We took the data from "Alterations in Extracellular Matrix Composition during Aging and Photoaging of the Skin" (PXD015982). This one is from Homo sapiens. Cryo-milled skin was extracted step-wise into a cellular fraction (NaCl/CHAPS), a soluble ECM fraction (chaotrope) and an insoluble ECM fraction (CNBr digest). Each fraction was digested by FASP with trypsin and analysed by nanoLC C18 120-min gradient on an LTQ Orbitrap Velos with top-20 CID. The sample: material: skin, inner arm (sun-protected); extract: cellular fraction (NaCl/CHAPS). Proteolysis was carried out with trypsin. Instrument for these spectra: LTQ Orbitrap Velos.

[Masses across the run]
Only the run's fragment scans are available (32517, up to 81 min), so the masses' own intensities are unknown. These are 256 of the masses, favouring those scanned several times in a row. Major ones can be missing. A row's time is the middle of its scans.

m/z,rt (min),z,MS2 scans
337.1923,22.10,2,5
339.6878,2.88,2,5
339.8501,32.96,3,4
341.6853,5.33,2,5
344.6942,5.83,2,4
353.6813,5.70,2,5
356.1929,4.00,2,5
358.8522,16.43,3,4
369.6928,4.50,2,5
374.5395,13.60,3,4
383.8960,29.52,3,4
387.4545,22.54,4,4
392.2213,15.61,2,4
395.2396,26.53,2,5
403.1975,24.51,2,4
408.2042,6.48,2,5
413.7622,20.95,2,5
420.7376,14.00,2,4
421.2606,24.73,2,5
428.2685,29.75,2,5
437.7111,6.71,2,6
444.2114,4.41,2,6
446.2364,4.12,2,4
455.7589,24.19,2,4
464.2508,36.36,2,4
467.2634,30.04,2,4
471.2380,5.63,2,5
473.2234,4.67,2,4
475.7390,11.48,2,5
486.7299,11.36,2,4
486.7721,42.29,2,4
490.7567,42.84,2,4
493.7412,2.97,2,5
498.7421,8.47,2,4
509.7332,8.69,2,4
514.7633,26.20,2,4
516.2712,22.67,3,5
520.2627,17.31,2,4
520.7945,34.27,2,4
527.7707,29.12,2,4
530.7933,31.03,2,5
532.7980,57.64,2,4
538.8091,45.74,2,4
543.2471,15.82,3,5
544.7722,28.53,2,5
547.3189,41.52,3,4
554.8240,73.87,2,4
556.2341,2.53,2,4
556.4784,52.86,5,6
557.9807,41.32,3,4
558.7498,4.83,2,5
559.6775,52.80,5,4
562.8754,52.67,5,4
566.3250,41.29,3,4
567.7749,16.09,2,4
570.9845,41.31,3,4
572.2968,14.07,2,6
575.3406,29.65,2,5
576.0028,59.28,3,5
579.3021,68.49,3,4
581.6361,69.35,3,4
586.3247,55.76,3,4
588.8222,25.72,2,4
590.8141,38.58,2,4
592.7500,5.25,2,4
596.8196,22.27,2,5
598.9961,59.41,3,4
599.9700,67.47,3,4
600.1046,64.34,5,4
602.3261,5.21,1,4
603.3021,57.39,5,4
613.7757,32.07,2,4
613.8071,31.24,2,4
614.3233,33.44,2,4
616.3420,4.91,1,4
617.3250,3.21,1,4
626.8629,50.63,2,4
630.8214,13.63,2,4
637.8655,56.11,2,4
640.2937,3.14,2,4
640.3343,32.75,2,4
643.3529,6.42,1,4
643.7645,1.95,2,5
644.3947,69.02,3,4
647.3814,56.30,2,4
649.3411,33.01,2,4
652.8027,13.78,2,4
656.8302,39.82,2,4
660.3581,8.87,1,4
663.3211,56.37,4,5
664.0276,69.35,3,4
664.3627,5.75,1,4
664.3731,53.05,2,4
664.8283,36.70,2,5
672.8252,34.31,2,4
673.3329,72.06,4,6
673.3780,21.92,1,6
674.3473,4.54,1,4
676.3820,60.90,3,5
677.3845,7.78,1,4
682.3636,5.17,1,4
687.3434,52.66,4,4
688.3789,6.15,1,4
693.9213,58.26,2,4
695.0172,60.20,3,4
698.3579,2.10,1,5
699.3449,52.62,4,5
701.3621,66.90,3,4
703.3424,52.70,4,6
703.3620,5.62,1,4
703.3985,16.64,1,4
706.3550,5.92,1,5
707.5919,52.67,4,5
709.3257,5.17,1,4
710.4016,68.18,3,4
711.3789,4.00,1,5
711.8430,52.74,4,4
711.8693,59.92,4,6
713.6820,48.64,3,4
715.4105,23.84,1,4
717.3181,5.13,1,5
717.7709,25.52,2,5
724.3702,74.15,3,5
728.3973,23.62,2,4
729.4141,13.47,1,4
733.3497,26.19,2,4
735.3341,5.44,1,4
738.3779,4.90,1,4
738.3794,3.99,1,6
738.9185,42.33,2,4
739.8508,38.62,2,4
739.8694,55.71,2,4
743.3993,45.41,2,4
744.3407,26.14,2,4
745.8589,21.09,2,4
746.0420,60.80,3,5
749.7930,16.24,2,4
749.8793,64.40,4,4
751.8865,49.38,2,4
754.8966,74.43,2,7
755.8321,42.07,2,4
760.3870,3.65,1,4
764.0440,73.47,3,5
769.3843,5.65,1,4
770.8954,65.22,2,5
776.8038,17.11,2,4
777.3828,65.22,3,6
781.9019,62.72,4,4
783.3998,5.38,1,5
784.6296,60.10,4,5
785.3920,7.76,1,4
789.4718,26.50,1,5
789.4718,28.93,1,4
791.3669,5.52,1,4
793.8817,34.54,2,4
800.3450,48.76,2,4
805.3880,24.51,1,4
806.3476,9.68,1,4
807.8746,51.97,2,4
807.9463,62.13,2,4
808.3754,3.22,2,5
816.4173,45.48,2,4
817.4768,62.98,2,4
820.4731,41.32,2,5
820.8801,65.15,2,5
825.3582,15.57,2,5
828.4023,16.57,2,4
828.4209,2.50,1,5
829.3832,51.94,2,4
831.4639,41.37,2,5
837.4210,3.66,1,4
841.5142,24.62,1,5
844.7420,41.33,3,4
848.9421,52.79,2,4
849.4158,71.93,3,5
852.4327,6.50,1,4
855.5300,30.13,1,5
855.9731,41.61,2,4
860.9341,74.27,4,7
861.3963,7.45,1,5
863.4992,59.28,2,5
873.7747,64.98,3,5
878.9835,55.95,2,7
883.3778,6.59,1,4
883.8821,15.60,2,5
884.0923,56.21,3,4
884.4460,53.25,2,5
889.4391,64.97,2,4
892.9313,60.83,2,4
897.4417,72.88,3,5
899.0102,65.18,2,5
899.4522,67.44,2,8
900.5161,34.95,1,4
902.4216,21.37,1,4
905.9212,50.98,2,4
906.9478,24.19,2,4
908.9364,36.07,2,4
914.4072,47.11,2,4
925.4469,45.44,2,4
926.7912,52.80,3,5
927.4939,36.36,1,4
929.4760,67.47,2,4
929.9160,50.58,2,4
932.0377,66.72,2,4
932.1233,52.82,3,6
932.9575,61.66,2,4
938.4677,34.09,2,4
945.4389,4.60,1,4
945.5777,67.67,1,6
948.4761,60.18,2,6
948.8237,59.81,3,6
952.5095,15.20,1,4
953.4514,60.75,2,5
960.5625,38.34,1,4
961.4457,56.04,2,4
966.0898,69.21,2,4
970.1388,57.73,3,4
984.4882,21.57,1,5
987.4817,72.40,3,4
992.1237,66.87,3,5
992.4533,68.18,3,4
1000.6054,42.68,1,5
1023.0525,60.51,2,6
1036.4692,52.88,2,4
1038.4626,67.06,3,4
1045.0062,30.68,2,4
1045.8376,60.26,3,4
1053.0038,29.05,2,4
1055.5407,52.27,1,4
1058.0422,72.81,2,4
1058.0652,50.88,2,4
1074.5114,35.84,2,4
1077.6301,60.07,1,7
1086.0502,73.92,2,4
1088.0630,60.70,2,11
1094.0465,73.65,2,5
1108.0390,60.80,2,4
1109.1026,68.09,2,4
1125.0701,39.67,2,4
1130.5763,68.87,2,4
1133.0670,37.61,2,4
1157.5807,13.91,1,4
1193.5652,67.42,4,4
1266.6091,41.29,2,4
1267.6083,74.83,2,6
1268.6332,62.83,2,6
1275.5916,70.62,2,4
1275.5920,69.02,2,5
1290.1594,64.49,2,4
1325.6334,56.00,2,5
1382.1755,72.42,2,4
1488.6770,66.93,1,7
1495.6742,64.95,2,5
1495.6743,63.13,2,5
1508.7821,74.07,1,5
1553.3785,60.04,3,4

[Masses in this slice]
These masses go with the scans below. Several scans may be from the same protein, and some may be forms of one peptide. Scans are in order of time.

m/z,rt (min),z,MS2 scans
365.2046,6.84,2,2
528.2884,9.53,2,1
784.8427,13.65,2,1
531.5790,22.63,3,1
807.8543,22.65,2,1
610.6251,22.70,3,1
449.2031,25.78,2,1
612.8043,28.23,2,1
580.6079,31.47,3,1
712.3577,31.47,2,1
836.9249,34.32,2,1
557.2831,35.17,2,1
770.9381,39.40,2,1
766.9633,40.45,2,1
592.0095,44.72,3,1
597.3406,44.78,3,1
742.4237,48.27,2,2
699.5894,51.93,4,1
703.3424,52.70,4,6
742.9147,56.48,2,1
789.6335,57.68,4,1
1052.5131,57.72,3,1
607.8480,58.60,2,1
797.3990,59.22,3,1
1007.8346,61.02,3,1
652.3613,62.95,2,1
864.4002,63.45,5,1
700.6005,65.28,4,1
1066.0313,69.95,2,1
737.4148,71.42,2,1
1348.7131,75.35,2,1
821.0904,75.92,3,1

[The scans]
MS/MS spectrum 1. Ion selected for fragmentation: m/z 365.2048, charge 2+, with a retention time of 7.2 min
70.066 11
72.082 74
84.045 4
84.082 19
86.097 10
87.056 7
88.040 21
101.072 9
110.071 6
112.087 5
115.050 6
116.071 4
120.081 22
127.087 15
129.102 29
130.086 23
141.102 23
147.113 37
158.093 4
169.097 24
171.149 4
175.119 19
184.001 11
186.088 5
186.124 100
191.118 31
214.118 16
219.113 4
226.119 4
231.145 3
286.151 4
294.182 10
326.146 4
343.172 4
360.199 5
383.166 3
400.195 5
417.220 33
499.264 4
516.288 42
Assignments: {"186.124": "a2", "72.082": "imm(V)", "516.288": "y5", "417.220": "y4", "175.119": "y1", "214.118": "b2", "101.072": "imm(Q)", "87.056": "a1", "115.050": "internal GG", "400.195": "y4-NH3", "112.087": "imm(R-NH3)", "186.088": "internal GQ", "360.199": "y3", "158.093": "y1-NH3", "499.264": "y5-NH3", "343.172": "y3-NH3", "286.151": "y2-NH3", "84.045": "imm(Q-NH3)"}
Interpretation: NVVGGQR - 99%
From: 14-3-3 protein sigma (SFN, P31947)

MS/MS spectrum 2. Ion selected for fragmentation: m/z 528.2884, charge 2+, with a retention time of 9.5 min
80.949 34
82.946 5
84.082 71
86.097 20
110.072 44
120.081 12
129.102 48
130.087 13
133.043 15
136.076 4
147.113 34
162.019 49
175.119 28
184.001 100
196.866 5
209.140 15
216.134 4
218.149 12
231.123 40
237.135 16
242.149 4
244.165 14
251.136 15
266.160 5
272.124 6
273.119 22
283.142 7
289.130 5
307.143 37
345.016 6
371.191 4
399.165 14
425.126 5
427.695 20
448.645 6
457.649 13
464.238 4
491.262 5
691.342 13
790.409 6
Assignments: {"84.082": "imm(K-NH3)", "129.102": "y1-H2O", "110.072": "imm(H)", "307.143": "y2", "147.113": "y1", "86.097": "imm(L/I)", "133.043": "imm(C(cam))", "130.087": "y1-NH3", "691.342": "y6", "272.124": "internal AEA", "790.409": "y7", "266.160": "b2", "491.262": "y4", "289.130": "y2-H2O", "464.238": "y8 2+", "371.191": "internal VAEA"}
Interpretation: KHVAEAIC[+57.0215]K - 99%
From: Apolipoprotein B-100 (APOB, P04114)

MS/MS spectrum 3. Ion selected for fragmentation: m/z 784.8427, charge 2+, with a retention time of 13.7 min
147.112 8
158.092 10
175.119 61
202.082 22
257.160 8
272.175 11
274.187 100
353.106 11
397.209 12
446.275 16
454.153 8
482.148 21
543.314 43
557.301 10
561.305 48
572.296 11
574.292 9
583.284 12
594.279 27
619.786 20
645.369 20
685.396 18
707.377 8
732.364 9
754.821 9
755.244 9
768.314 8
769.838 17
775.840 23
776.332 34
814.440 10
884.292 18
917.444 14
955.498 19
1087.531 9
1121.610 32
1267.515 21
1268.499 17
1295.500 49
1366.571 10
Assignments: {"274.187": "y2", "175.119": "y1", "1295.500": "b12", "776.332": "parent-NH3 2+", "775.840": "parent-H2O 2+", "202.082": "b2", "482.148": "b4", "685.396": "y6", "884.292": "b8", "353.106": "b3", "814.440": "y7", "557.301": "y5", "158.092": "y1-NH3", "755.244": "b7", "1087.531": "y10", "454.153": "a4", "257.160": "y2-NH3"}
Interpretation: SNEEGSEEKGPEVR with a sodium ion in place of a proton (+21.982 Da); the site is not settled - 90%
From: 14-3-3 protein sigma (SFN, P31947)

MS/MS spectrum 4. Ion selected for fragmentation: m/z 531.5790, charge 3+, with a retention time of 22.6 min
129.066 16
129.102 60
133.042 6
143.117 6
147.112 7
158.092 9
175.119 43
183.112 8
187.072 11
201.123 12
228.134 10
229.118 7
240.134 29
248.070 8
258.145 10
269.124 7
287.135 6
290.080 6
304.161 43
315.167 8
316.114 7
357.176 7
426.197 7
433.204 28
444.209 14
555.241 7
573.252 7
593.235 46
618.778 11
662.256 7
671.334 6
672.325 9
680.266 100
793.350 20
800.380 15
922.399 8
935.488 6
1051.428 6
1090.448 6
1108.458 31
Assignments: {"680.266": "y5", "593.235": "y4", "304.161": "y2", "175.119": "y1", "1108.458": "y9", "240.134": "internal EK-H2O", "433.204": "y3", "793.350": "y6", "129.066": "b2", "800.380": "b8", "444.209": "internal EKGE", "201.123": "internal LS", "618.778": "y10 2+", "187.072": "internal GE", "228.134": "b3", "258.145": "internal EK", "158.092": "y1-NH3", "315.167": "internal EKG", "248.070": "internal SC[+57.0215]", "183.112": "internal LS-H2O", "922.399": "y7", "229.118": "internal VE", "662.256": "y5-H2O", "316.114": "internal GEE", "357.176": "b4", "133.042": "imm(C(cam))", "287.135": "y2-NH3", "290.080": "internal C[+57.0215]E", "1090.448": "y9-H2O", "1051.428": "y8", "671.334": "b7"}
Interpretation: GAVEKGEELSC[+57.0215]EER - 99%
From: 14-3-3 protein sigma (SFN, P31947)

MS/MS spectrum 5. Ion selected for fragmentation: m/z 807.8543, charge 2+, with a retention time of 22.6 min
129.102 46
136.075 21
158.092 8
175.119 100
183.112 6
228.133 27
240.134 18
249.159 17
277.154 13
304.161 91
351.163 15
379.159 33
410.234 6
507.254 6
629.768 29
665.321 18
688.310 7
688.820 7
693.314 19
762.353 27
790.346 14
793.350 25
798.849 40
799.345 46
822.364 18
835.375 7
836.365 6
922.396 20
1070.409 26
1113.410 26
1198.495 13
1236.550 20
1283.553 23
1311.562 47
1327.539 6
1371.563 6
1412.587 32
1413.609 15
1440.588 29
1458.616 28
Against scan 4, this peptide measures about 21.98 Da heavier. Recurring here: scan 4's b3, y1, y2, y6 and y7. Moved by the same mass: that scan's b4 to 379.159, b7 to 693.314, b8 to 822.364.
Assignments: {"175.119": "y1", "304.161": "y2", "1311.562": "b12", "799.345": "parent-NH3 2+", "798.849": "parent-H2O 2+", "379.159": "b4", "1412.587": "a13", "1440.588": "b13", "228.133": "b3", "793.350": "y6", "1283.553": "a12", "922.396": "y7", "1236.550": "y10", "693.314": "b7", "665.321": "a7", "822.364": "b8", "351.163": "a4", "158.092": "y1-NH3", "507.254": "b5"}
Interpretation: GAVEKGEELSC[+57.0215]EER with a sodium ion in place of a proton (+21.982 Da); the site is not settled - 90%
From: 14-3-3 protein sigma (SFN, P31947)

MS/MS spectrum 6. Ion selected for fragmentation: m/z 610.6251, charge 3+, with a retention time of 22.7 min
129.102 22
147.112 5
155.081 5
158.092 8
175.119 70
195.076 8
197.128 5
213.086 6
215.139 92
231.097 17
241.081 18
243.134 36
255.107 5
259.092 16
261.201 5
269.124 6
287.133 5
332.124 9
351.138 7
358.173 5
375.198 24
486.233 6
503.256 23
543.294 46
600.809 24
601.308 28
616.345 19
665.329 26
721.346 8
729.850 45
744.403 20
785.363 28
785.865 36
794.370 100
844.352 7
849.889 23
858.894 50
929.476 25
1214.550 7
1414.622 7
Assignments: {"794.370": "y13 2+", "215.139": "a2", "175.119": "y1", "858.894": "y14 2+", "543.294": "y9 2+", "729.850": "y12 2+", "243.134": "b2", "785.865": "y13-NH3 2+", "785.363": "y13-H2O 2+", "601.308": "y10 2+ iso1", "665.329": "y11 2+", "929.476": "y8", "375.198": "y3", "600.809": "y10 2+", "503.256": "y4", "849.889": "y14-H2O 2+", "744.403": "y6", "616.345": "y5", "241.081": "internal EE-H2O", "231.097": "internal EE-CO", "259.092": "internal EE", "158.092": "y1-NH3", "486.233": "y4-NH3", "358.173": "y3-NH3", "287.133": "y2-NH3"}
Interpretation: LEEEEDRGQQLQAER - 99%
From: Myosin-11 (MYH11, P35749)

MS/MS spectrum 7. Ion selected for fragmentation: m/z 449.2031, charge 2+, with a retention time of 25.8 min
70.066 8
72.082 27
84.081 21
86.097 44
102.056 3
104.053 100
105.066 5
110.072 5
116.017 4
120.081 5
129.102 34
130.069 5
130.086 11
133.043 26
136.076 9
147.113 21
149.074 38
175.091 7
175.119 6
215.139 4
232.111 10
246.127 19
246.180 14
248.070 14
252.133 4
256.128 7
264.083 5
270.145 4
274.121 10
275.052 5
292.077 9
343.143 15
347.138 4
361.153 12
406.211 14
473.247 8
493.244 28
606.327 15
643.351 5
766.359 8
Assignments: {"104.053": "imm(M)", "86.097": "imm(L/I)", "129.102": "y1-H2O", "493.244": "y4", "72.082": "imm(V)", "133.043": "imm(C(cam))", "147.113": "y1", "84.081": "imm(K-NH3)", "246.127": "internal C[+57.0215]L-CO", "343.143": "internal C[+57.0215]LS-H2O", "606.327": "y5", "406.211": "y3", "246.180": "y2", "248.070": "internal SC[+57.0215]", "361.153": "internal C[+57.0215]LS", "130.086": "y1-NH3", "274.121": "internal C[+57.0215]L", "292.077": "b2", "766.359": "y6", "264.083": "a2", "347.138": "internal SC[+57.0215]V"}
Interpretation: MC[+57.0215]LSC[+57.0215]VK - 99%
From: Interleukin-1 receptor antagonist protein (IL1RN, P18510)

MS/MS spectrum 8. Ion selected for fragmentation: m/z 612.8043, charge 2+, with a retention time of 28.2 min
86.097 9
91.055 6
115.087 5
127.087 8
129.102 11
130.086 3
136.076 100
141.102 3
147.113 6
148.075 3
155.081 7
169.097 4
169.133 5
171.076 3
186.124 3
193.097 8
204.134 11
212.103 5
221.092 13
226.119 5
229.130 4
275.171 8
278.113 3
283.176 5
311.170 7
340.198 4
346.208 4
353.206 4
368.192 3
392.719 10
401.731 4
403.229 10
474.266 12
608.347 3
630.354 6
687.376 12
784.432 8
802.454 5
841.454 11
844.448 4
Assignments: {"136.076": "imm(Y)", "221.092": "b2", "474.266": "y6", "687.376": "y9", "129.102": "y1-H2O", "841.454": "y11", "204.134": "y2", "403.229": "y5", "392.719": "y10 2+", "784.432": "y10", "127.087": "internal GP-CO", "275.171": "y3", "193.097": "a2", "155.081": "internal GP", "311.170": "internal PGGV", "147.113": "y1", "630.354": "y8", "212.103": "internal GPG", "346.208": "y4", "186.124": "y2-H2O", "278.113": "internal GYG", "130.086": "y1-NH3"}
Interpretation: YGYGPGGVAGAAGK - 99%
From: Elastin (ELN, P15502)

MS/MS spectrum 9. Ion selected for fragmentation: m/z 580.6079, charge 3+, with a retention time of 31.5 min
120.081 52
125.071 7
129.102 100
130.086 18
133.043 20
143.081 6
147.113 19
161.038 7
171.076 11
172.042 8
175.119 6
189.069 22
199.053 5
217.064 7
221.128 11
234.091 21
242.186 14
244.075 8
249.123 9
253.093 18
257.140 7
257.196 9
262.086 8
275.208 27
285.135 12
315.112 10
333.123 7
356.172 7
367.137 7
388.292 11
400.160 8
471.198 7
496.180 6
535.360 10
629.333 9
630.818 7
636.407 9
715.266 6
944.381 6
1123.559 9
Assignments: {"129.102": "y1-H2O", "120.081": "imm(F)", "275.208": "y2", "234.091": "a2", "133.043": "a1", "147.113": "y1", "130.086": "y1-NH3", "253.093": "internal HD", "242.186": "internal LK", "285.135": "internal FH", "388.292": "y3", "221.128": "internal TF-CO", "315.112": "b3-H2O", "535.360": "y4", "636.407": "y5", "257.196": "y2-H2O", "1123.559": "y9", "249.123": "internal TF", "400.160": "internal FHD", "262.086": "b2", "244.075": "b2-H2O", "356.172": "internal AFH", "257.140": "internal FH-CO", "333.123": "b3", "367.137": "internal HDN", "630.818": "y10 2+", "471.198": "internal AFHD", "496.180": "internal HDNE"}
Interpretation: C[+57.0215]TAFHDNEETFLKK - 99%
From: Albumin (ALB, P02768)

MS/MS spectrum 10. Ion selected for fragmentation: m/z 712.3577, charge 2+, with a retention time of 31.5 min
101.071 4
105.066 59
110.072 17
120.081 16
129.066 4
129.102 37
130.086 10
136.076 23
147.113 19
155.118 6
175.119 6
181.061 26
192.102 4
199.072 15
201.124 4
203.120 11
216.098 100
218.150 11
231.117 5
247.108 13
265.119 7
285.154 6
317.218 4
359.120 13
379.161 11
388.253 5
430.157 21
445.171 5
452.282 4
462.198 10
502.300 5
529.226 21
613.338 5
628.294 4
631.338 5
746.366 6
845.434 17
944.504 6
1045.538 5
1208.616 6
Assignments: {"216.098": "b2", "129.102": "y1-H2O", "136.076": "imm(Y)", "430.157": "internal DENA", "147.113": "y1", "845.434": "y8", "199.072": "b2-NH3", "247.108": "internal YT-H2O", "359.120": "internal DEN", "218.150": "y2", "379.161": "b3", "462.198": "b4-H2O", "130.086": "y1-NH3", "265.119": "internal YT", "285.154": "internal NAV", "746.366": "y7", "944.504": "y9", "1208.616": "y11", "388.253": "y4", "631.338": "y6", "502.300": "y5", "317.218": "y3", "201.124": "y2-NH3", "101.071": "imm(Q)"}
Interpretation: SQYTVVDENAVAK - 99%
From: All-trans-retinol dehydrogenase [NAD(+)] ADH1B (ADH1B, P00325) (or a close relative)

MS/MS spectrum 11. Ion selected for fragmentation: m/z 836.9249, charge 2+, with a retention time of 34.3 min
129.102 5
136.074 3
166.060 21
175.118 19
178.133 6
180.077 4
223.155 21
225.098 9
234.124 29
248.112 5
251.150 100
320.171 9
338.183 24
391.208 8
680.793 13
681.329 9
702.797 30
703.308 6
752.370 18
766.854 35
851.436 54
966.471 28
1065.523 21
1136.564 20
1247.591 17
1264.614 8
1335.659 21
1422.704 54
Assignments: {"251.150": "b2", "1422.704": "y14", "851.436": "y8", "966.471": "y9", "338.183": "b3", "1335.659": "y13", "1065.523": "y10", "223.155": "a2", "1136.564": "y11", "175.118": "y1", "752.370": "y7", "1247.591": "y12-NH3", "320.171": "b3-H2O", "681.329": "y6", "225.098": "internal HS", "1264.614": "y12", "391.208": "b4-H2O"}
Interpretation: LHSAQAVDVASASNFR - 99%
From: Aminopeptidase B (RNPEP, Q9H4A4)

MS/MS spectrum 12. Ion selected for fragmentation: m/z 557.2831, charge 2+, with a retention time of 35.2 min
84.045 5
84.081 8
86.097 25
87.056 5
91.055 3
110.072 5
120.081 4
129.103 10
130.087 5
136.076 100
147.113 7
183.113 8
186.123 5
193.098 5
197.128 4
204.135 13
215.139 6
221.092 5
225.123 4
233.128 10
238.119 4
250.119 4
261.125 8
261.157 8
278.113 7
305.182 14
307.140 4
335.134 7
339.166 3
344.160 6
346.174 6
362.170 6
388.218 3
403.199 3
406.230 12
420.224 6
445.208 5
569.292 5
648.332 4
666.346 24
Assignments: {"136.076": "imm(Y)", "86.097": "imm(L/I)", "666.346": "y6", "305.182": "y3", "204.135": "y2", "406.230": "y4", "233.128": "internal PY-CO", "129.103": "y1-H2O", "261.125": "internal PY", "84.081": "imm(K-NH3)", "278.113": "b3", "335.134": "b4", "147.113": "y1", "362.170": "internal PYT", "344.160": "internal PYT-H2O", "130.087": "y1-NH3", "221.092": "internal GY", "186.123": "y2-H2O", "193.098": "internal GY-CO", "87.056": "a2", "569.292": "y5", "307.140": "a4", "250.119": "a3", "648.332": "y6-H2O", "388.218": "y4-H2O"}
Interpretation: GGYGLPYTTGK - 99%
From: Elastin (ELN, P15502)

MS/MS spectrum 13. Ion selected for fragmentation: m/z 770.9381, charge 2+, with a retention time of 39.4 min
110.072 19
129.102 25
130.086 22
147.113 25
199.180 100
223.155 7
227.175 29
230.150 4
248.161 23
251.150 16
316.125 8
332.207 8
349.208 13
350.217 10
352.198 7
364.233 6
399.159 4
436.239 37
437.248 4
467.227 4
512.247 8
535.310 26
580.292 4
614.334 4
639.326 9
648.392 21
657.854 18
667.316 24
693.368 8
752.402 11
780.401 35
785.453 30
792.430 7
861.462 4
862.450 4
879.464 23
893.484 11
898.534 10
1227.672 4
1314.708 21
Assignments: {"199.180": "a2", "436.239": "y4", "785.453": "y7", "227.175": "b2", "535.310": "y5", "147.113": "y1", "129.102": "y1-H2O", "248.161": "y2", "130.086": "y1-NH3", "648.392": "y6", "1314.708": "y13", "110.072": "imm(H)", "657.854": "y13 2+", "251.150": "internal LH", "349.208": "y3", "893.484": "b9", "898.534": "y8", "350.217": "internal HLV", "316.125": "internal SGGN", "223.155": "internal LH-CO", "352.198": "internal TLH", "364.233": "internal LHL", "437.248": "internal HLVS", "230.150": "y2-H2O", "1227.672": "y12", "614.334": "y12 2+"}
Interpretation: LLSGGNTLHLVSTTK - 99%
From: Apolipoprotein B-100 (APOB, P04114)

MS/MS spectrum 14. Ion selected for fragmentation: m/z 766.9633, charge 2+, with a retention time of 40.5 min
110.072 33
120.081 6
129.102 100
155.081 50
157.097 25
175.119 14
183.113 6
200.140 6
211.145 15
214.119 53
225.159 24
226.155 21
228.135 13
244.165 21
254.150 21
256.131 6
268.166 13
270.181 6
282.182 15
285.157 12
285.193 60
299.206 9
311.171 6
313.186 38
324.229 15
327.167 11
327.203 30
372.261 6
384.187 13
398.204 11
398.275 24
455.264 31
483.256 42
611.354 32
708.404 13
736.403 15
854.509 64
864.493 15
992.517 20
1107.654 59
Assignments: {"129.102": "a2", "854.509": "y9", "285.193": "a4", "1107.654": "y12", "214.119": "b3", "483.256": "internal PTGAGV", "313.186": "b4", "157.097": "b2", "254.150": "internal PGV", "226.155": "y2-H2O", "244.165": "y2", "384.187": "internal PTGAG", "228.135": "internal AGV", "268.166": "internal LPG", "285.157": "internal GAGV", "327.167": "internal PTGA", "270.181": "internal GVL", "372.261": "y3", "256.131": "internal PTG"}
Interpretation: GVGVLPGVPTGAGVKPK - 90%
From: Elastin (ELN, P15502)

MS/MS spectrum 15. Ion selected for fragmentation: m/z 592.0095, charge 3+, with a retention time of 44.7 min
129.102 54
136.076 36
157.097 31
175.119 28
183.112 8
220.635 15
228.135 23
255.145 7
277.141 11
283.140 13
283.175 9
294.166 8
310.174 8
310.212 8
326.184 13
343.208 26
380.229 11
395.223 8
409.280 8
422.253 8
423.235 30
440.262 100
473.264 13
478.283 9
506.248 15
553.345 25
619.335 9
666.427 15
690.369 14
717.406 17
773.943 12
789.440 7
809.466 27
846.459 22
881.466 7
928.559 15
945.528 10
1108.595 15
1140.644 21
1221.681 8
Assignments: {"440.262": "y4", "129.102": "a2", "136.076": "imm(Y)", "157.097": "b2", "423.235": "y4-NH3", "175.119": "y1", "809.466": "y14 2+", "343.208": "y3", "553.345": "y5", "228.135": "b3", "846.459": "b8", "1140.644": "y10", "717.406": "y12 2+", "506.248": "internal HRPD", "666.427": "y6", "928.559": "y8", "1108.595": "b10", "220.635": "y4 2+", "326.184": "y3-NH3", "473.264": "b9 2+", "773.943": "y13 2+", "945.528": "b9", "478.283": "b5", "1221.681": "b11", "422.253": "y4-H2O", "294.166": "internal HR"}
Interpretation: GVALHRPDVYLLPPAR - 99%
From: Immunoglobulin heavy constant mu (IGHM, P01871) (or a close relative)

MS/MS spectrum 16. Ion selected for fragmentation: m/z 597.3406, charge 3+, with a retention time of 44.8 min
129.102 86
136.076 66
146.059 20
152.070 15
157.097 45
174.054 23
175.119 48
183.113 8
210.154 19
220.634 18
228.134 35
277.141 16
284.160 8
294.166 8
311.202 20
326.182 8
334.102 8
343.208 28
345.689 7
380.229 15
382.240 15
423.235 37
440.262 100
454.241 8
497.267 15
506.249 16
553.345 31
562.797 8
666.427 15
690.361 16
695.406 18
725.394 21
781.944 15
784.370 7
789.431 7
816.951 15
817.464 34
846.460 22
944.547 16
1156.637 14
Assignments: no ion series assigned
Interpretation: no reliable match

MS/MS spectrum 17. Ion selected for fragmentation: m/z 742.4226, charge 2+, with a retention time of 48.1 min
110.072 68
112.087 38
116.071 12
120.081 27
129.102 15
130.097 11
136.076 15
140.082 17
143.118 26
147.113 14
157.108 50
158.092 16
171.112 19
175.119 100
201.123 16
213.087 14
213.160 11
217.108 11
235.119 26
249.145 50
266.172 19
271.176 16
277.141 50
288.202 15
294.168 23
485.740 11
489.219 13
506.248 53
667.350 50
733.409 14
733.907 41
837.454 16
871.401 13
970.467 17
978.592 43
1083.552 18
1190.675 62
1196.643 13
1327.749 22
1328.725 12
Assignments: no ion series assigned
Interpretation: unidentified

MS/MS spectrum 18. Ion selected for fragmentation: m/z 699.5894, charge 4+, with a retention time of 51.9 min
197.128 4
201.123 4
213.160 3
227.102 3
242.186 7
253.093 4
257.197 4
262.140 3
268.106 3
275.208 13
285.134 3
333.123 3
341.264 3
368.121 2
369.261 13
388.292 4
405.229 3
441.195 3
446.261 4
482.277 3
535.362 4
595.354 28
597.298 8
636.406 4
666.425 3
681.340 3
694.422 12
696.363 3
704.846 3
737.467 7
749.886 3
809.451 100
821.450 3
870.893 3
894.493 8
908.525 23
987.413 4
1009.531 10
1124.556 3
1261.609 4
Against scan 9, this peptide measures about 1055.53 Da heavier. Recurring here: that scan's y2, y3, y4 and y5.
Assignments: {"809.451": "b7", "595.354": "b5", "908.525": "b8", "275.208": "y2", "369.261": "b3", "694.422": "b6", "1009.531": "y8", "894.493": "y7", "242.186": "internal LK", "636.406": "y5", "535.362": "y4", "1261.609": "y10", "257.197": "y2-H2O", "253.093": "internal HD", "388.292": "y3", "227.102": "internal PE", "405.229": "b7 2+", "870.893": "y14 2+", "333.123": "internal C[+57.0215]TA", "704.846": "y11 2+", "1124.556": "y9", "441.195": "internal PEVD", "341.264": "a3", "666.425": "a6", "213.160": "b2", "285.134": "internal FH", "368.121": "internal HDN[+0.9840]"}
Interpretation: LVRPEVDVM[+15.9949]C[+57.0215]TAFHDN[+0.9840]EETFLKK - 98%
From: Albumin (ALB, P02768)

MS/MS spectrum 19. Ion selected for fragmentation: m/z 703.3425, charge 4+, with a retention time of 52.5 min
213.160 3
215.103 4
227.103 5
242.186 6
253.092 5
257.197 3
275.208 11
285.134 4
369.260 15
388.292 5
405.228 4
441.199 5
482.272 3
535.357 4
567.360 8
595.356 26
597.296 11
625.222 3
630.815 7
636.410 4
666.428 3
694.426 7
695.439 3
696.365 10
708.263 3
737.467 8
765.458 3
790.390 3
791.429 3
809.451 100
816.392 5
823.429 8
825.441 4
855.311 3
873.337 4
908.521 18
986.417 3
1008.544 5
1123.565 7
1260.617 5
Assignments: no ion series assigned
Interpretation: no reliable match

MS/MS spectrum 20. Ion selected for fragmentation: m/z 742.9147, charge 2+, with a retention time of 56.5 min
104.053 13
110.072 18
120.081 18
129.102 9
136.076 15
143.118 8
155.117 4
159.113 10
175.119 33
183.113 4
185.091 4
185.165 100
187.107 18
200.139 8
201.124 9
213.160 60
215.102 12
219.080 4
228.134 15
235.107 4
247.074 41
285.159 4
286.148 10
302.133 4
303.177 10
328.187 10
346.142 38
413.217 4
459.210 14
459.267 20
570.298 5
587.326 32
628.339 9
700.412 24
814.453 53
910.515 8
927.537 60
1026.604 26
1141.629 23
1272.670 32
Assignments: {"185.165": "a2", "927.537": "y8", "213.160": "b2", "814.453": "y7", "247.074": "internal MD", "346.142": "internal VMD", "175.119": "y1", "1272.670": "y11", "587.326": "y5", "1026.604": "y9", "700.412": "y6", "1141.629": "y10", "459.267": "y4", "187.107": "internal DV-CO", "228.134": "internal LN", "104.053": "imm(M)", "215.102": "internal DV", "303.177": "y2", "286.148": "y2-NH3", "328.187": "internal DVL", "910.515": "y8-NH3", "200.139": "internal LN-CO", "570.298": "y5-NH3", "219.080": "internal MD-CO", "413.217": "internal NIQG"}
Interpretation: LVMDVLNIQGVQR - 99%
From: Cytoplasmic dynein 1 heavy chain 1 (DYNC1H1, Q14204)

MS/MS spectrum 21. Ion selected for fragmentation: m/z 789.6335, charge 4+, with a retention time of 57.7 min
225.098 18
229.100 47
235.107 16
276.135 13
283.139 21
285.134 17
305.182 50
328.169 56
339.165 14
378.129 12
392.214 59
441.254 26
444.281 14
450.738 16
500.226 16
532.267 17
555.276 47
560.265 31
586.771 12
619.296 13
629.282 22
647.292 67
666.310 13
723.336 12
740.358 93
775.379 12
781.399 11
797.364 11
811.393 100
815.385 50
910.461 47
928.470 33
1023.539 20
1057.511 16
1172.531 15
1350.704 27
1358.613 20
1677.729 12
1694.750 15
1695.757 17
Assignments: {"811.393": "y8", "740.358": "y7", "647.292": "b6", "392.214": "y4", "328.169": "internal PMV", "815.385": "b8", "305.182": "y3", "910.461": "y9", "555.276": "y5", "229.100": "internal PM", "928.470": "b9", "560.265": "b5", "1350.704": "y13", "441.254": "internal PMVL", "629.282": "b6-H2O", "1023.539": "y10", "1358.613": "b13", "225.098": "internal HS", "532.267": "a5", "285.134": "internal FH", "1057.511": "b10", "1172.531": "b11", "619.296": "a6", "666.310": "y6-NH3", "276.135": "b3", "1677.729": "b16", "723.336": "y7-NH3", "586.771": "b11 2+", "378.129": "internal DFD", "797.364": "b8-H2O"}
Interpretation: FGAFHSPALEDADFDGKPMVLVAGQYSTGK - 99%
From: EH domain-containing protein 2 (EHD2, Q9NZN4)

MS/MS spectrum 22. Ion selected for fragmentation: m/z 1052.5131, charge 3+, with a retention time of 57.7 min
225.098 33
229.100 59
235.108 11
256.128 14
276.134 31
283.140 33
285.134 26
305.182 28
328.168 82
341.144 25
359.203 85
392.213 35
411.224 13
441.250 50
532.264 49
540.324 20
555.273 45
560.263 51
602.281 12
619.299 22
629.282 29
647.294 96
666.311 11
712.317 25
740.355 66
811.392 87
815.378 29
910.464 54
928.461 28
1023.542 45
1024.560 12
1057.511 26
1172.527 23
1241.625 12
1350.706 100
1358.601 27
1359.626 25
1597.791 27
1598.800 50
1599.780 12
The same neutral mass as scan 21, at another charge and at about the same time. Recurring here: that scan's y3, y4, y5, y7, y8, y9, y10 and y13.
Assignments: {"1350.706": "y13", "647.294": "b6", "811.392": "y8", "328.168": "internal PMV", "740.355": "y7", "229.100": "internal PM", "910.464": "y9", "560.263": "b5", "441.250": "internal PMVL", "532.264": "a5", "1023.542": "y10", "555.273": "y5", "392.213": "y4", "225.098": "internal HS", "276.134": "b3", "815.378": "b8", "629.282": "b6-H2O", "305.182": "y3", "928.461": "b9", "1358.601": "b13", "1057.511": "b10", "285.134": "internal FH", "1172.527": "b11", "619.299": "a6", "540.324": "internal PMVLV", "256.128": "internal SPA", "411.224": "internal PALE", "666.311": "y6-NH3"}
Interpretation: FGAFHSPALEDADFDGKPMVLVAGQYSTGK - 99%
From: EH domain-containing protein 2 (EHD2, Q9NZN4)

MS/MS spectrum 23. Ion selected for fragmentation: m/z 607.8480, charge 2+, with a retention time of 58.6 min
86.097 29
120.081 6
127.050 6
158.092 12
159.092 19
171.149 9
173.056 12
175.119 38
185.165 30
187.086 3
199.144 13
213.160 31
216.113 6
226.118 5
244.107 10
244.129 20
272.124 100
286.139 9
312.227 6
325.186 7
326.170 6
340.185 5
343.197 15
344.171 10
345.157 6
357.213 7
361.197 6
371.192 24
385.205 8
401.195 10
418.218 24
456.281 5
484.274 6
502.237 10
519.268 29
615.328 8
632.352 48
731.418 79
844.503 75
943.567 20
Assignments: {"272.124": "b3", "731.418": "y6", "844.503": "y7", "632.352": "y5", "175.119": "y1", "213.160": "internal VI", "185.165": "internal VI-CO", "86.097": "imm(L/I)", "519.268": "y4", "371.192": "b4", "418.218": "y3", "943.567": "y8", "244.129": "a3", "159.092": "imm(W)", "343.197": "a4", "199.144": "internal VV", "173.056": "b2", "158.092": "y1-NH3", "344.171": "y2-NH3", "401.195": "y3-NH3", "244.107": "internal GW", "502.237": "y4-NH3", "171.149": "internal VV-CO", "615.328": "y5-NH3", "357.213": "y6-H2O 2+", "312.227": "internal VVI", "216.113": "internal GW-CO", "484.274": "b5", "345.157": "internal TGW", "361.197": "y2", "456.281": "a5"}
Interpretation: GDVVIVLTGWR - 99%
From: Pyruvate kinase PKM (PKM, P14618)

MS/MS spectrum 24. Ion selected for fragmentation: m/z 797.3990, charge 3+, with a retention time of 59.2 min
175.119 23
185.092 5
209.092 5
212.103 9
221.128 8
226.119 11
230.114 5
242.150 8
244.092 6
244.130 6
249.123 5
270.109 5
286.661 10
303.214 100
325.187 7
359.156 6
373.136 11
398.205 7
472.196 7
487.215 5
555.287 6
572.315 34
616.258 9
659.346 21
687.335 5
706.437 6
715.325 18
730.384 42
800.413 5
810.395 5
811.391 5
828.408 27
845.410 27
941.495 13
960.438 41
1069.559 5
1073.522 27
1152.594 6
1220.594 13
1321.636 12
Assignments: {"303.214": "y2", "730.384": "y7", "960.438": "y9", "572.315": "y5", "828.408": "b7", "845.410": "y8", "1073.522": "y10", "175.119": "y1", "659.346": "y6", "715.325": "b6", "941.495": "b8", "1220.594": "y11", "1321.636": "y12", "373.136": "internal DQE", "226.119": "b2-H2O", "286.661": "y5 2+", "616.258": "b5", "212.103": "internal QT-H2O", "221.128": "internal TF-CO", "242.150": "internal LQ", "398.205": "internal PGDK", "555.287": "y5-NH3", "1152.594": "b10-H2O", "244.130": "b2", "244.092": "internal DQ", "359.156": "b3", "249.123": "internal TF", "800.413": "a7", "270.109": "internal PGD", "1069.559": "b9", "811.391": "b7-NH3", "810.395": "b7-H2O", "230.114": "internal QT", "185.092": "internal SP", "487.215": "b4", "687.335": "a6"}
Interpretation: DKDQEVLLQTFLDDASPGDKR - 99%
From: Apolipoprotein B-100 (APOB, P04114)

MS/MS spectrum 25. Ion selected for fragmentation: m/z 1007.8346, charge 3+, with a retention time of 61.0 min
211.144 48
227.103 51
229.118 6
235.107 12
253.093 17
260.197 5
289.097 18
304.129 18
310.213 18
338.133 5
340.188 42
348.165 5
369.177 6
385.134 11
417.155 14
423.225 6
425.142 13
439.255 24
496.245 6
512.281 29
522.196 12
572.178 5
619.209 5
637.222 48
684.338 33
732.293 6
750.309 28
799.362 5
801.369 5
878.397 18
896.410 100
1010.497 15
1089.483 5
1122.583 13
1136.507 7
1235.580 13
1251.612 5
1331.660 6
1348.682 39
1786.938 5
Assignments: no ion series assigned
Interpretation: unidentified

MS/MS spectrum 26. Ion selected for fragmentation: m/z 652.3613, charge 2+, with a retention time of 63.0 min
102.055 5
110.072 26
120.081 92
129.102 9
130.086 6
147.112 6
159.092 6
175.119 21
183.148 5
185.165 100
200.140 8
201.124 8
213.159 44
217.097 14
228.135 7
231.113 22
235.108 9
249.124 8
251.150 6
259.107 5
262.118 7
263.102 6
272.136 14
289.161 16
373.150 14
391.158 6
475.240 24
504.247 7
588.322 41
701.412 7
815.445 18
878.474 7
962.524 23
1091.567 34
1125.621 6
Assignments: {"185.165": "a2", "120.081": "imm(F)", "213.159": "b2", "588.322": "y4", "1091.567": "y8", "475.240": "y3", "962.524": "y7", "175.119": "y1", "815.445": "y6", "289.161": "y2", "272.136": "y2-NH3", "373.150": "internal EFN-H2O", "200.140": "internal NI-CO", "701.412": "y5", "504.247": "internal EFNI", "228.135": "internal NI", "262.118": "internal FN", "159.092": "imm(W)", "391.158": "internal EFN", "102.055": "imm(E)"}
Interpretation: LVEFNILWNR - 99%
From: Calpain-1 catalytic subunit (CAPN1, P07384)

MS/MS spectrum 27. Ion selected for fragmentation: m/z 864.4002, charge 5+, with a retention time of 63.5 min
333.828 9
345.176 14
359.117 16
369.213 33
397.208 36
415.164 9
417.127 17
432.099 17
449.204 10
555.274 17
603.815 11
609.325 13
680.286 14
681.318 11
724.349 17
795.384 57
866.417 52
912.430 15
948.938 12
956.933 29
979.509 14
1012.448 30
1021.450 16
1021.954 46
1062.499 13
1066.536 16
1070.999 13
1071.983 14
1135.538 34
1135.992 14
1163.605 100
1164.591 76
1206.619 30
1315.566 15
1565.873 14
Assignments: {"1163.605": "y11", "795.384": "y7", "866.417": "y8", "397.208": "internal PADL", "1135.538": "b18 2+", "369.213": "internal PSLA", "1012.448": "b8-H2O", "956.933": "b15 2+", "724.349": "y6", "555.274": "internal PSLAAD", "432.099": "b3-H2O", "1021.450": "b16 2+", "359.117": "internal END", "1066.536": "y10", "912.430": "b14-H2O 2+", "979.509": "y9", "345.176": "y3-H2O", "1062.499": "b17-NH3 2+", "1070.999": "b17 2+", "609.325": "y5", "681.318": "b16 3+", "415.164": "internal MPAD"}
Interpretation: EC[+57.0215]C[+57.0215]EKPLLEK[+57.0215]SHC[+57.0215]IAEVENDEMPADLPSLAADFVESK - 20%; alternatively EC[+57.0215]C[+57.0215]EK[+57.0215]PLLEKSHC[+57.0215]IAEVENDEMPADLPSLAADFVESK - 10%; alternatively EC[+57.0215]C[+57.0215]EKPLLEKSH[+57.0215]C[+57.0215]IAEVENDEMPADLPSLAADFVESK - 5%
These differ only in where the modification sits.
From: Albumin (ALB, P02768), if the peptide is right

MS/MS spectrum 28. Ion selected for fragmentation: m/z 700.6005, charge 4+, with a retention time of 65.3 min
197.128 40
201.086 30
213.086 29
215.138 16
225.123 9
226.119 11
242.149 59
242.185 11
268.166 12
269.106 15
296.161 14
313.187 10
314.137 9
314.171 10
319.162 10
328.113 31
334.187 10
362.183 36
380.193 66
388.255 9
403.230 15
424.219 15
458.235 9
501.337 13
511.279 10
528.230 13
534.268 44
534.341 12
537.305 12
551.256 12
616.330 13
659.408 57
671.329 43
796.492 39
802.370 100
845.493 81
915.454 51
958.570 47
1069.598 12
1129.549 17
Assignments: {"802.370": "y6", "380.193": "b3", "915.454": "y7", "534.268": "y4", "671.329": "y5", "362.183": "b3-H2O", "328.113": "internal PDD", "1129.549": "y9", "215.138": "a2", "403.230": "y3", "528.230": "internal PDTVD", "334.187": "internal HPV", "314.171": "internal VDV", "458.235": "y7 2+", "225.123": "b2-H2O", "314.137": "internal PDT"}
Interpretation: ELHPVLKNPDDPDTVDVIMHMLDR - 90%
From: Filaggrin-2 (FLG2, Q5D862)

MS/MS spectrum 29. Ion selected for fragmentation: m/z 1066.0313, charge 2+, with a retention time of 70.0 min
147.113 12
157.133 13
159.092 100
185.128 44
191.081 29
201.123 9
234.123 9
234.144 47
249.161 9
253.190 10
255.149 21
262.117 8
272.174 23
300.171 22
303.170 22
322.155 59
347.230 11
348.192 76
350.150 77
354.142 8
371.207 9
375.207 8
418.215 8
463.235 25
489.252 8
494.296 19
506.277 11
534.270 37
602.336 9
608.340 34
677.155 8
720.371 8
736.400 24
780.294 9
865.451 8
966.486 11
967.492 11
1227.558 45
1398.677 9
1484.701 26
Assignments: {"159.092": "imm(W)", "350.150": "internal YW", "348.192": "b3", "322.155": "internal YW-CO", "234.144": "y2", "1227.558": "y10", "185.128": "b2", "534.270": "b4", "608.340": "y5", "1484.701": "y13", "463.235": "internal LYW", "736.400": "y6", "272.174": "internal WL-CO", "300.171": "internal WL", "494.296": "y4", "157.133": "a2", "147.113": "y1", "506.277": "a4", "967.492": "y8 iso1", "347.230": "y3", "966.486": "y8", "201.123": "internal LS", "234.123": "internal NF-CO", "262.117": "internal NF"}
Interpretation: ALYWLSGLTC[+57.0215]TEQNFISK - 99%
From: S-formylglutathione hydrolase (ESD, P10768)

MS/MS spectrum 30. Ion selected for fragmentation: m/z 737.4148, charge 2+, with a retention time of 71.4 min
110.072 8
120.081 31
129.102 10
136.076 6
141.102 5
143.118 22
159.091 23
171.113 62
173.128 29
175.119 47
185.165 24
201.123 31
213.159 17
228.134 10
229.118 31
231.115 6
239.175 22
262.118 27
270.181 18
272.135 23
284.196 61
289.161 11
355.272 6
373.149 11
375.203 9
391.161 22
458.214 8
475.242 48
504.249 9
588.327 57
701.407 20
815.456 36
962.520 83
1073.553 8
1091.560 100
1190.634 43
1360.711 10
Against scan 26, this peptide measures about 170.11 Da heavier. Shared peaks include scan 26's y1, y2, y3, y4, y5, y6, y7 and y8.
Assignments: {"1091.560": "y8", "962.520": "y7", "171.113": "b2", "284.196": "b3", "588.327": "y4", "475.242": "y3", "175.119": "y1", "1190.634": "y9", "815.456": "y6", "229.118": "internal VE", "120.081": "imm(F)", "201.123": "internal VE-CO", "262.118": "internal FN", "185.165": "internal LV-CO", "272.135": "y2-NH3", "159.091": "imm(W)", "143.118": "a2", "391.161": "internal EFN", "701.407": "y5", "270.181": "internal GLV", "213.159": "internal LV", "289.161": "y2", "373.149": "internal EFN-H2O", "228.134": "internal NI", "375.203": "internal FNI", "504.249": "internal EFNI", "1073.553": "y8-H2O", "458.214": "y3-NH3"}
Interpretation: LGLVEFNILWNR - 99%
From: Calpain-1 catalytic subunit (CAPN1, P07384)

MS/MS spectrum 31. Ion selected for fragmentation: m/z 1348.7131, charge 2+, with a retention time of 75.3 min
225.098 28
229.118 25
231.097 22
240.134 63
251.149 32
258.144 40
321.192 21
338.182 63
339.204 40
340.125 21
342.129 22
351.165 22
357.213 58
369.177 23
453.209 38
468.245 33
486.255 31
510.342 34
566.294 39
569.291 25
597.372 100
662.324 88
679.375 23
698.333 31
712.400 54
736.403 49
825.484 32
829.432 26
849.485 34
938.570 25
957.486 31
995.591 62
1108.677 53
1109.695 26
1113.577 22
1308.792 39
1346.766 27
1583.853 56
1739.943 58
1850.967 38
Assignments: {"597.372": "y5", "240.134": "b2-H2O", "338.182": "internal SHL", "995.591": "y9", "1739.943": "y16", "357.213": "b3", "1583.853": "y14", "712.400": "y6", "1108.677": "y10", "258.144": "b2", "339.204": "b3-H2O", "1308.792": "y12", "453.209": "internal LDSH", "1850.967": "y17-NH3", "510.342": "y4", "468.245": "b4-H2O", "825.484": "y7", "251.149": "internal HL", "957.486": "b8", "486.255": "b4", "698.333": "b6-H2O", "225.098": "internal SH", "829.432": "b7", "569.291": "b5-H2O", "938.570": "y8", "229.118": "internal VE", "1113.577": "b10", "231.097": "internal ET", "340.125": "internal DSH"}
Interpretation: EKVETELQGVC[+57.0215]DTVLGLLDSHLIK - 99%
From: 14-3-3 protein sigma (SFN, P31947)

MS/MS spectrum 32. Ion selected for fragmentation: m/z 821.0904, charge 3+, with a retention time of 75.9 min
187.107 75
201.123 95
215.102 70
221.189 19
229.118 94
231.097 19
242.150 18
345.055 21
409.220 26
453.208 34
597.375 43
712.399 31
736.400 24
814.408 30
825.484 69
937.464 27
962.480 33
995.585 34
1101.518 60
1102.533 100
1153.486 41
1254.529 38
Assignments: {"201.123": "a2", "229.118": "b2", "825.484": "y7", "1101.518": "b20 2+", "597.375": "y5", "1153.486": "b10", "1254.529": "b11", "453.208": "internal LDSH", "995.585": "y9", "712.399": "y6", "231.097": "internal ET", "242.150": "internal LQ"}
Interpretation: VETELQGVC[+57.0215]DTVLGLLDSHLIK plus a sodium ion in place of a proton (+21.982 Da), site not determined - 40%
From: 14-3-3 protein sigma (SFN, P31947), if the peptide is right

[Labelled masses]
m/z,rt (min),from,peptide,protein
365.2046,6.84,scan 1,NVVGGQR,SFN
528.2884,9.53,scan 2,KHVAEAIC[+57.0215]K,APOB
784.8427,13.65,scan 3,SNEEGSEEKGPEVR with a sodium ion in place of a proton (+21.982 Da) (unlocalised),SFN
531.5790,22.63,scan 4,GAVEKGEELSC[+57.0215]EER,SFN
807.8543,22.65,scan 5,"GAVEKGEELSC[+57.0215]EER, carrying a sodium ion in place of a proton (+21.982 Da) at an undetermined site",SFN
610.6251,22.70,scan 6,LEEEEDRGQQLQAER,MYH11
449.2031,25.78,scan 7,MC[+57.0215]LSC[+57.0215]VK,IL1RN
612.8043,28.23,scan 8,YGYGPGGVAGAAGK,ELN
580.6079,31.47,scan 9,C[+57.0215]TAFHDNEETFLKK,ALB
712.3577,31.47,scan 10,SQYTVVDENAVAK,ADH1B (or a close relative)
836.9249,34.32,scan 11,LHSAQAVDVASASNFR,RNPEP
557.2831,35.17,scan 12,GGYGLPYTTGK,ELN
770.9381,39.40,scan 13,LLSGGNTLHLVSTTK,APOB
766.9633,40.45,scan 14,GVGVLPGVPTGAGVKPK,ELN
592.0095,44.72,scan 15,GVALHRPDVYLLPPAR,IGHM (or a close relative)
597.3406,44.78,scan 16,unknown,-
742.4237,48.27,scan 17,unknown,-
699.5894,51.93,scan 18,LVRPEVDVM[+15.9949]C[+57.0215]TAFHDN[+0.9840]EETFLKK,ALB
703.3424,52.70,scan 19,unknown,-
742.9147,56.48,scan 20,LVMDVLNIQGVQR,DYNC1H1
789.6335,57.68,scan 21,FGAFHSPALEDADFDGKPMVLVAGQYSTGK,EHD2
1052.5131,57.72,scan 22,FGAFHSPALEDADFDGKPMVLVAGQYSTGK,EHD2
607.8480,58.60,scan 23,GDVVIVLTGWR,PKM
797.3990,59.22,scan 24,DKDQEVLLQTFLDDASPGDKR,APOB
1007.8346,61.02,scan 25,unknown,-
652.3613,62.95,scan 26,LVEFNILWNR,CAPN1
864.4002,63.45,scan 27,EC[+57.0215]C[+57.0215]EKPLLEK[+57.0215]SHC[+57.0215]IAEVENDEMPADLPSLAADFVESK (only a guess),"ALB, if the peptide is right"
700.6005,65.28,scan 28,ELHPVLKNPDDPDTVDVIMHMLDR,FLG2
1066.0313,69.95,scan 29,ALYWLSGLTC[+57.0215]TEQNFISK,ESD
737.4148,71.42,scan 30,LGLVEFNILWNR,CAPN1
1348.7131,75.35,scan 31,EKVETELQGVC[+57.0215]DTVLGLLDSHLIK,SFN
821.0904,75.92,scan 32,"VETELQGVC[+57.0215]DTVLGLLDSHLIK, carrying a sodium ion in place of a proton (+21.982 Da) at an undetermined site (only a guess)","SFN, if the peptide is right"

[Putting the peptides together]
- Scans 1, 3, 4, 5 and 31: 4 peptides of 14-3-3 protein sigma (SFN, P31947). These scans cover residues 28-41, 50-56, 69-82 and 86-109 of its 248 residues. Scan 32 may belong here too.
- Scans 2, 13 and 24: 3 peptides of Apolipoprotein B-100 (APOB, P04114). These scans cover residues 254-262, 538-558 and 935-949 of its 4563 residues.
- Scans 8, 12 and 14: 3 peptides of Elastin (ELN, P15502). These scans cover residues 162-178, 215-225 and 228-241 of its 786 residues.
- Scans 9 and 18: 2 peptides of Albumin (ALB, P02768). These scans cover residues 139-161 of its 609 residues. Scan 27 may belong here too.
- Scans 26 and 30: 2 peptides of Calpain-1 catalytic subunit (CAPN1, P07384). These scans cover residues 605-616 of its 714 residues.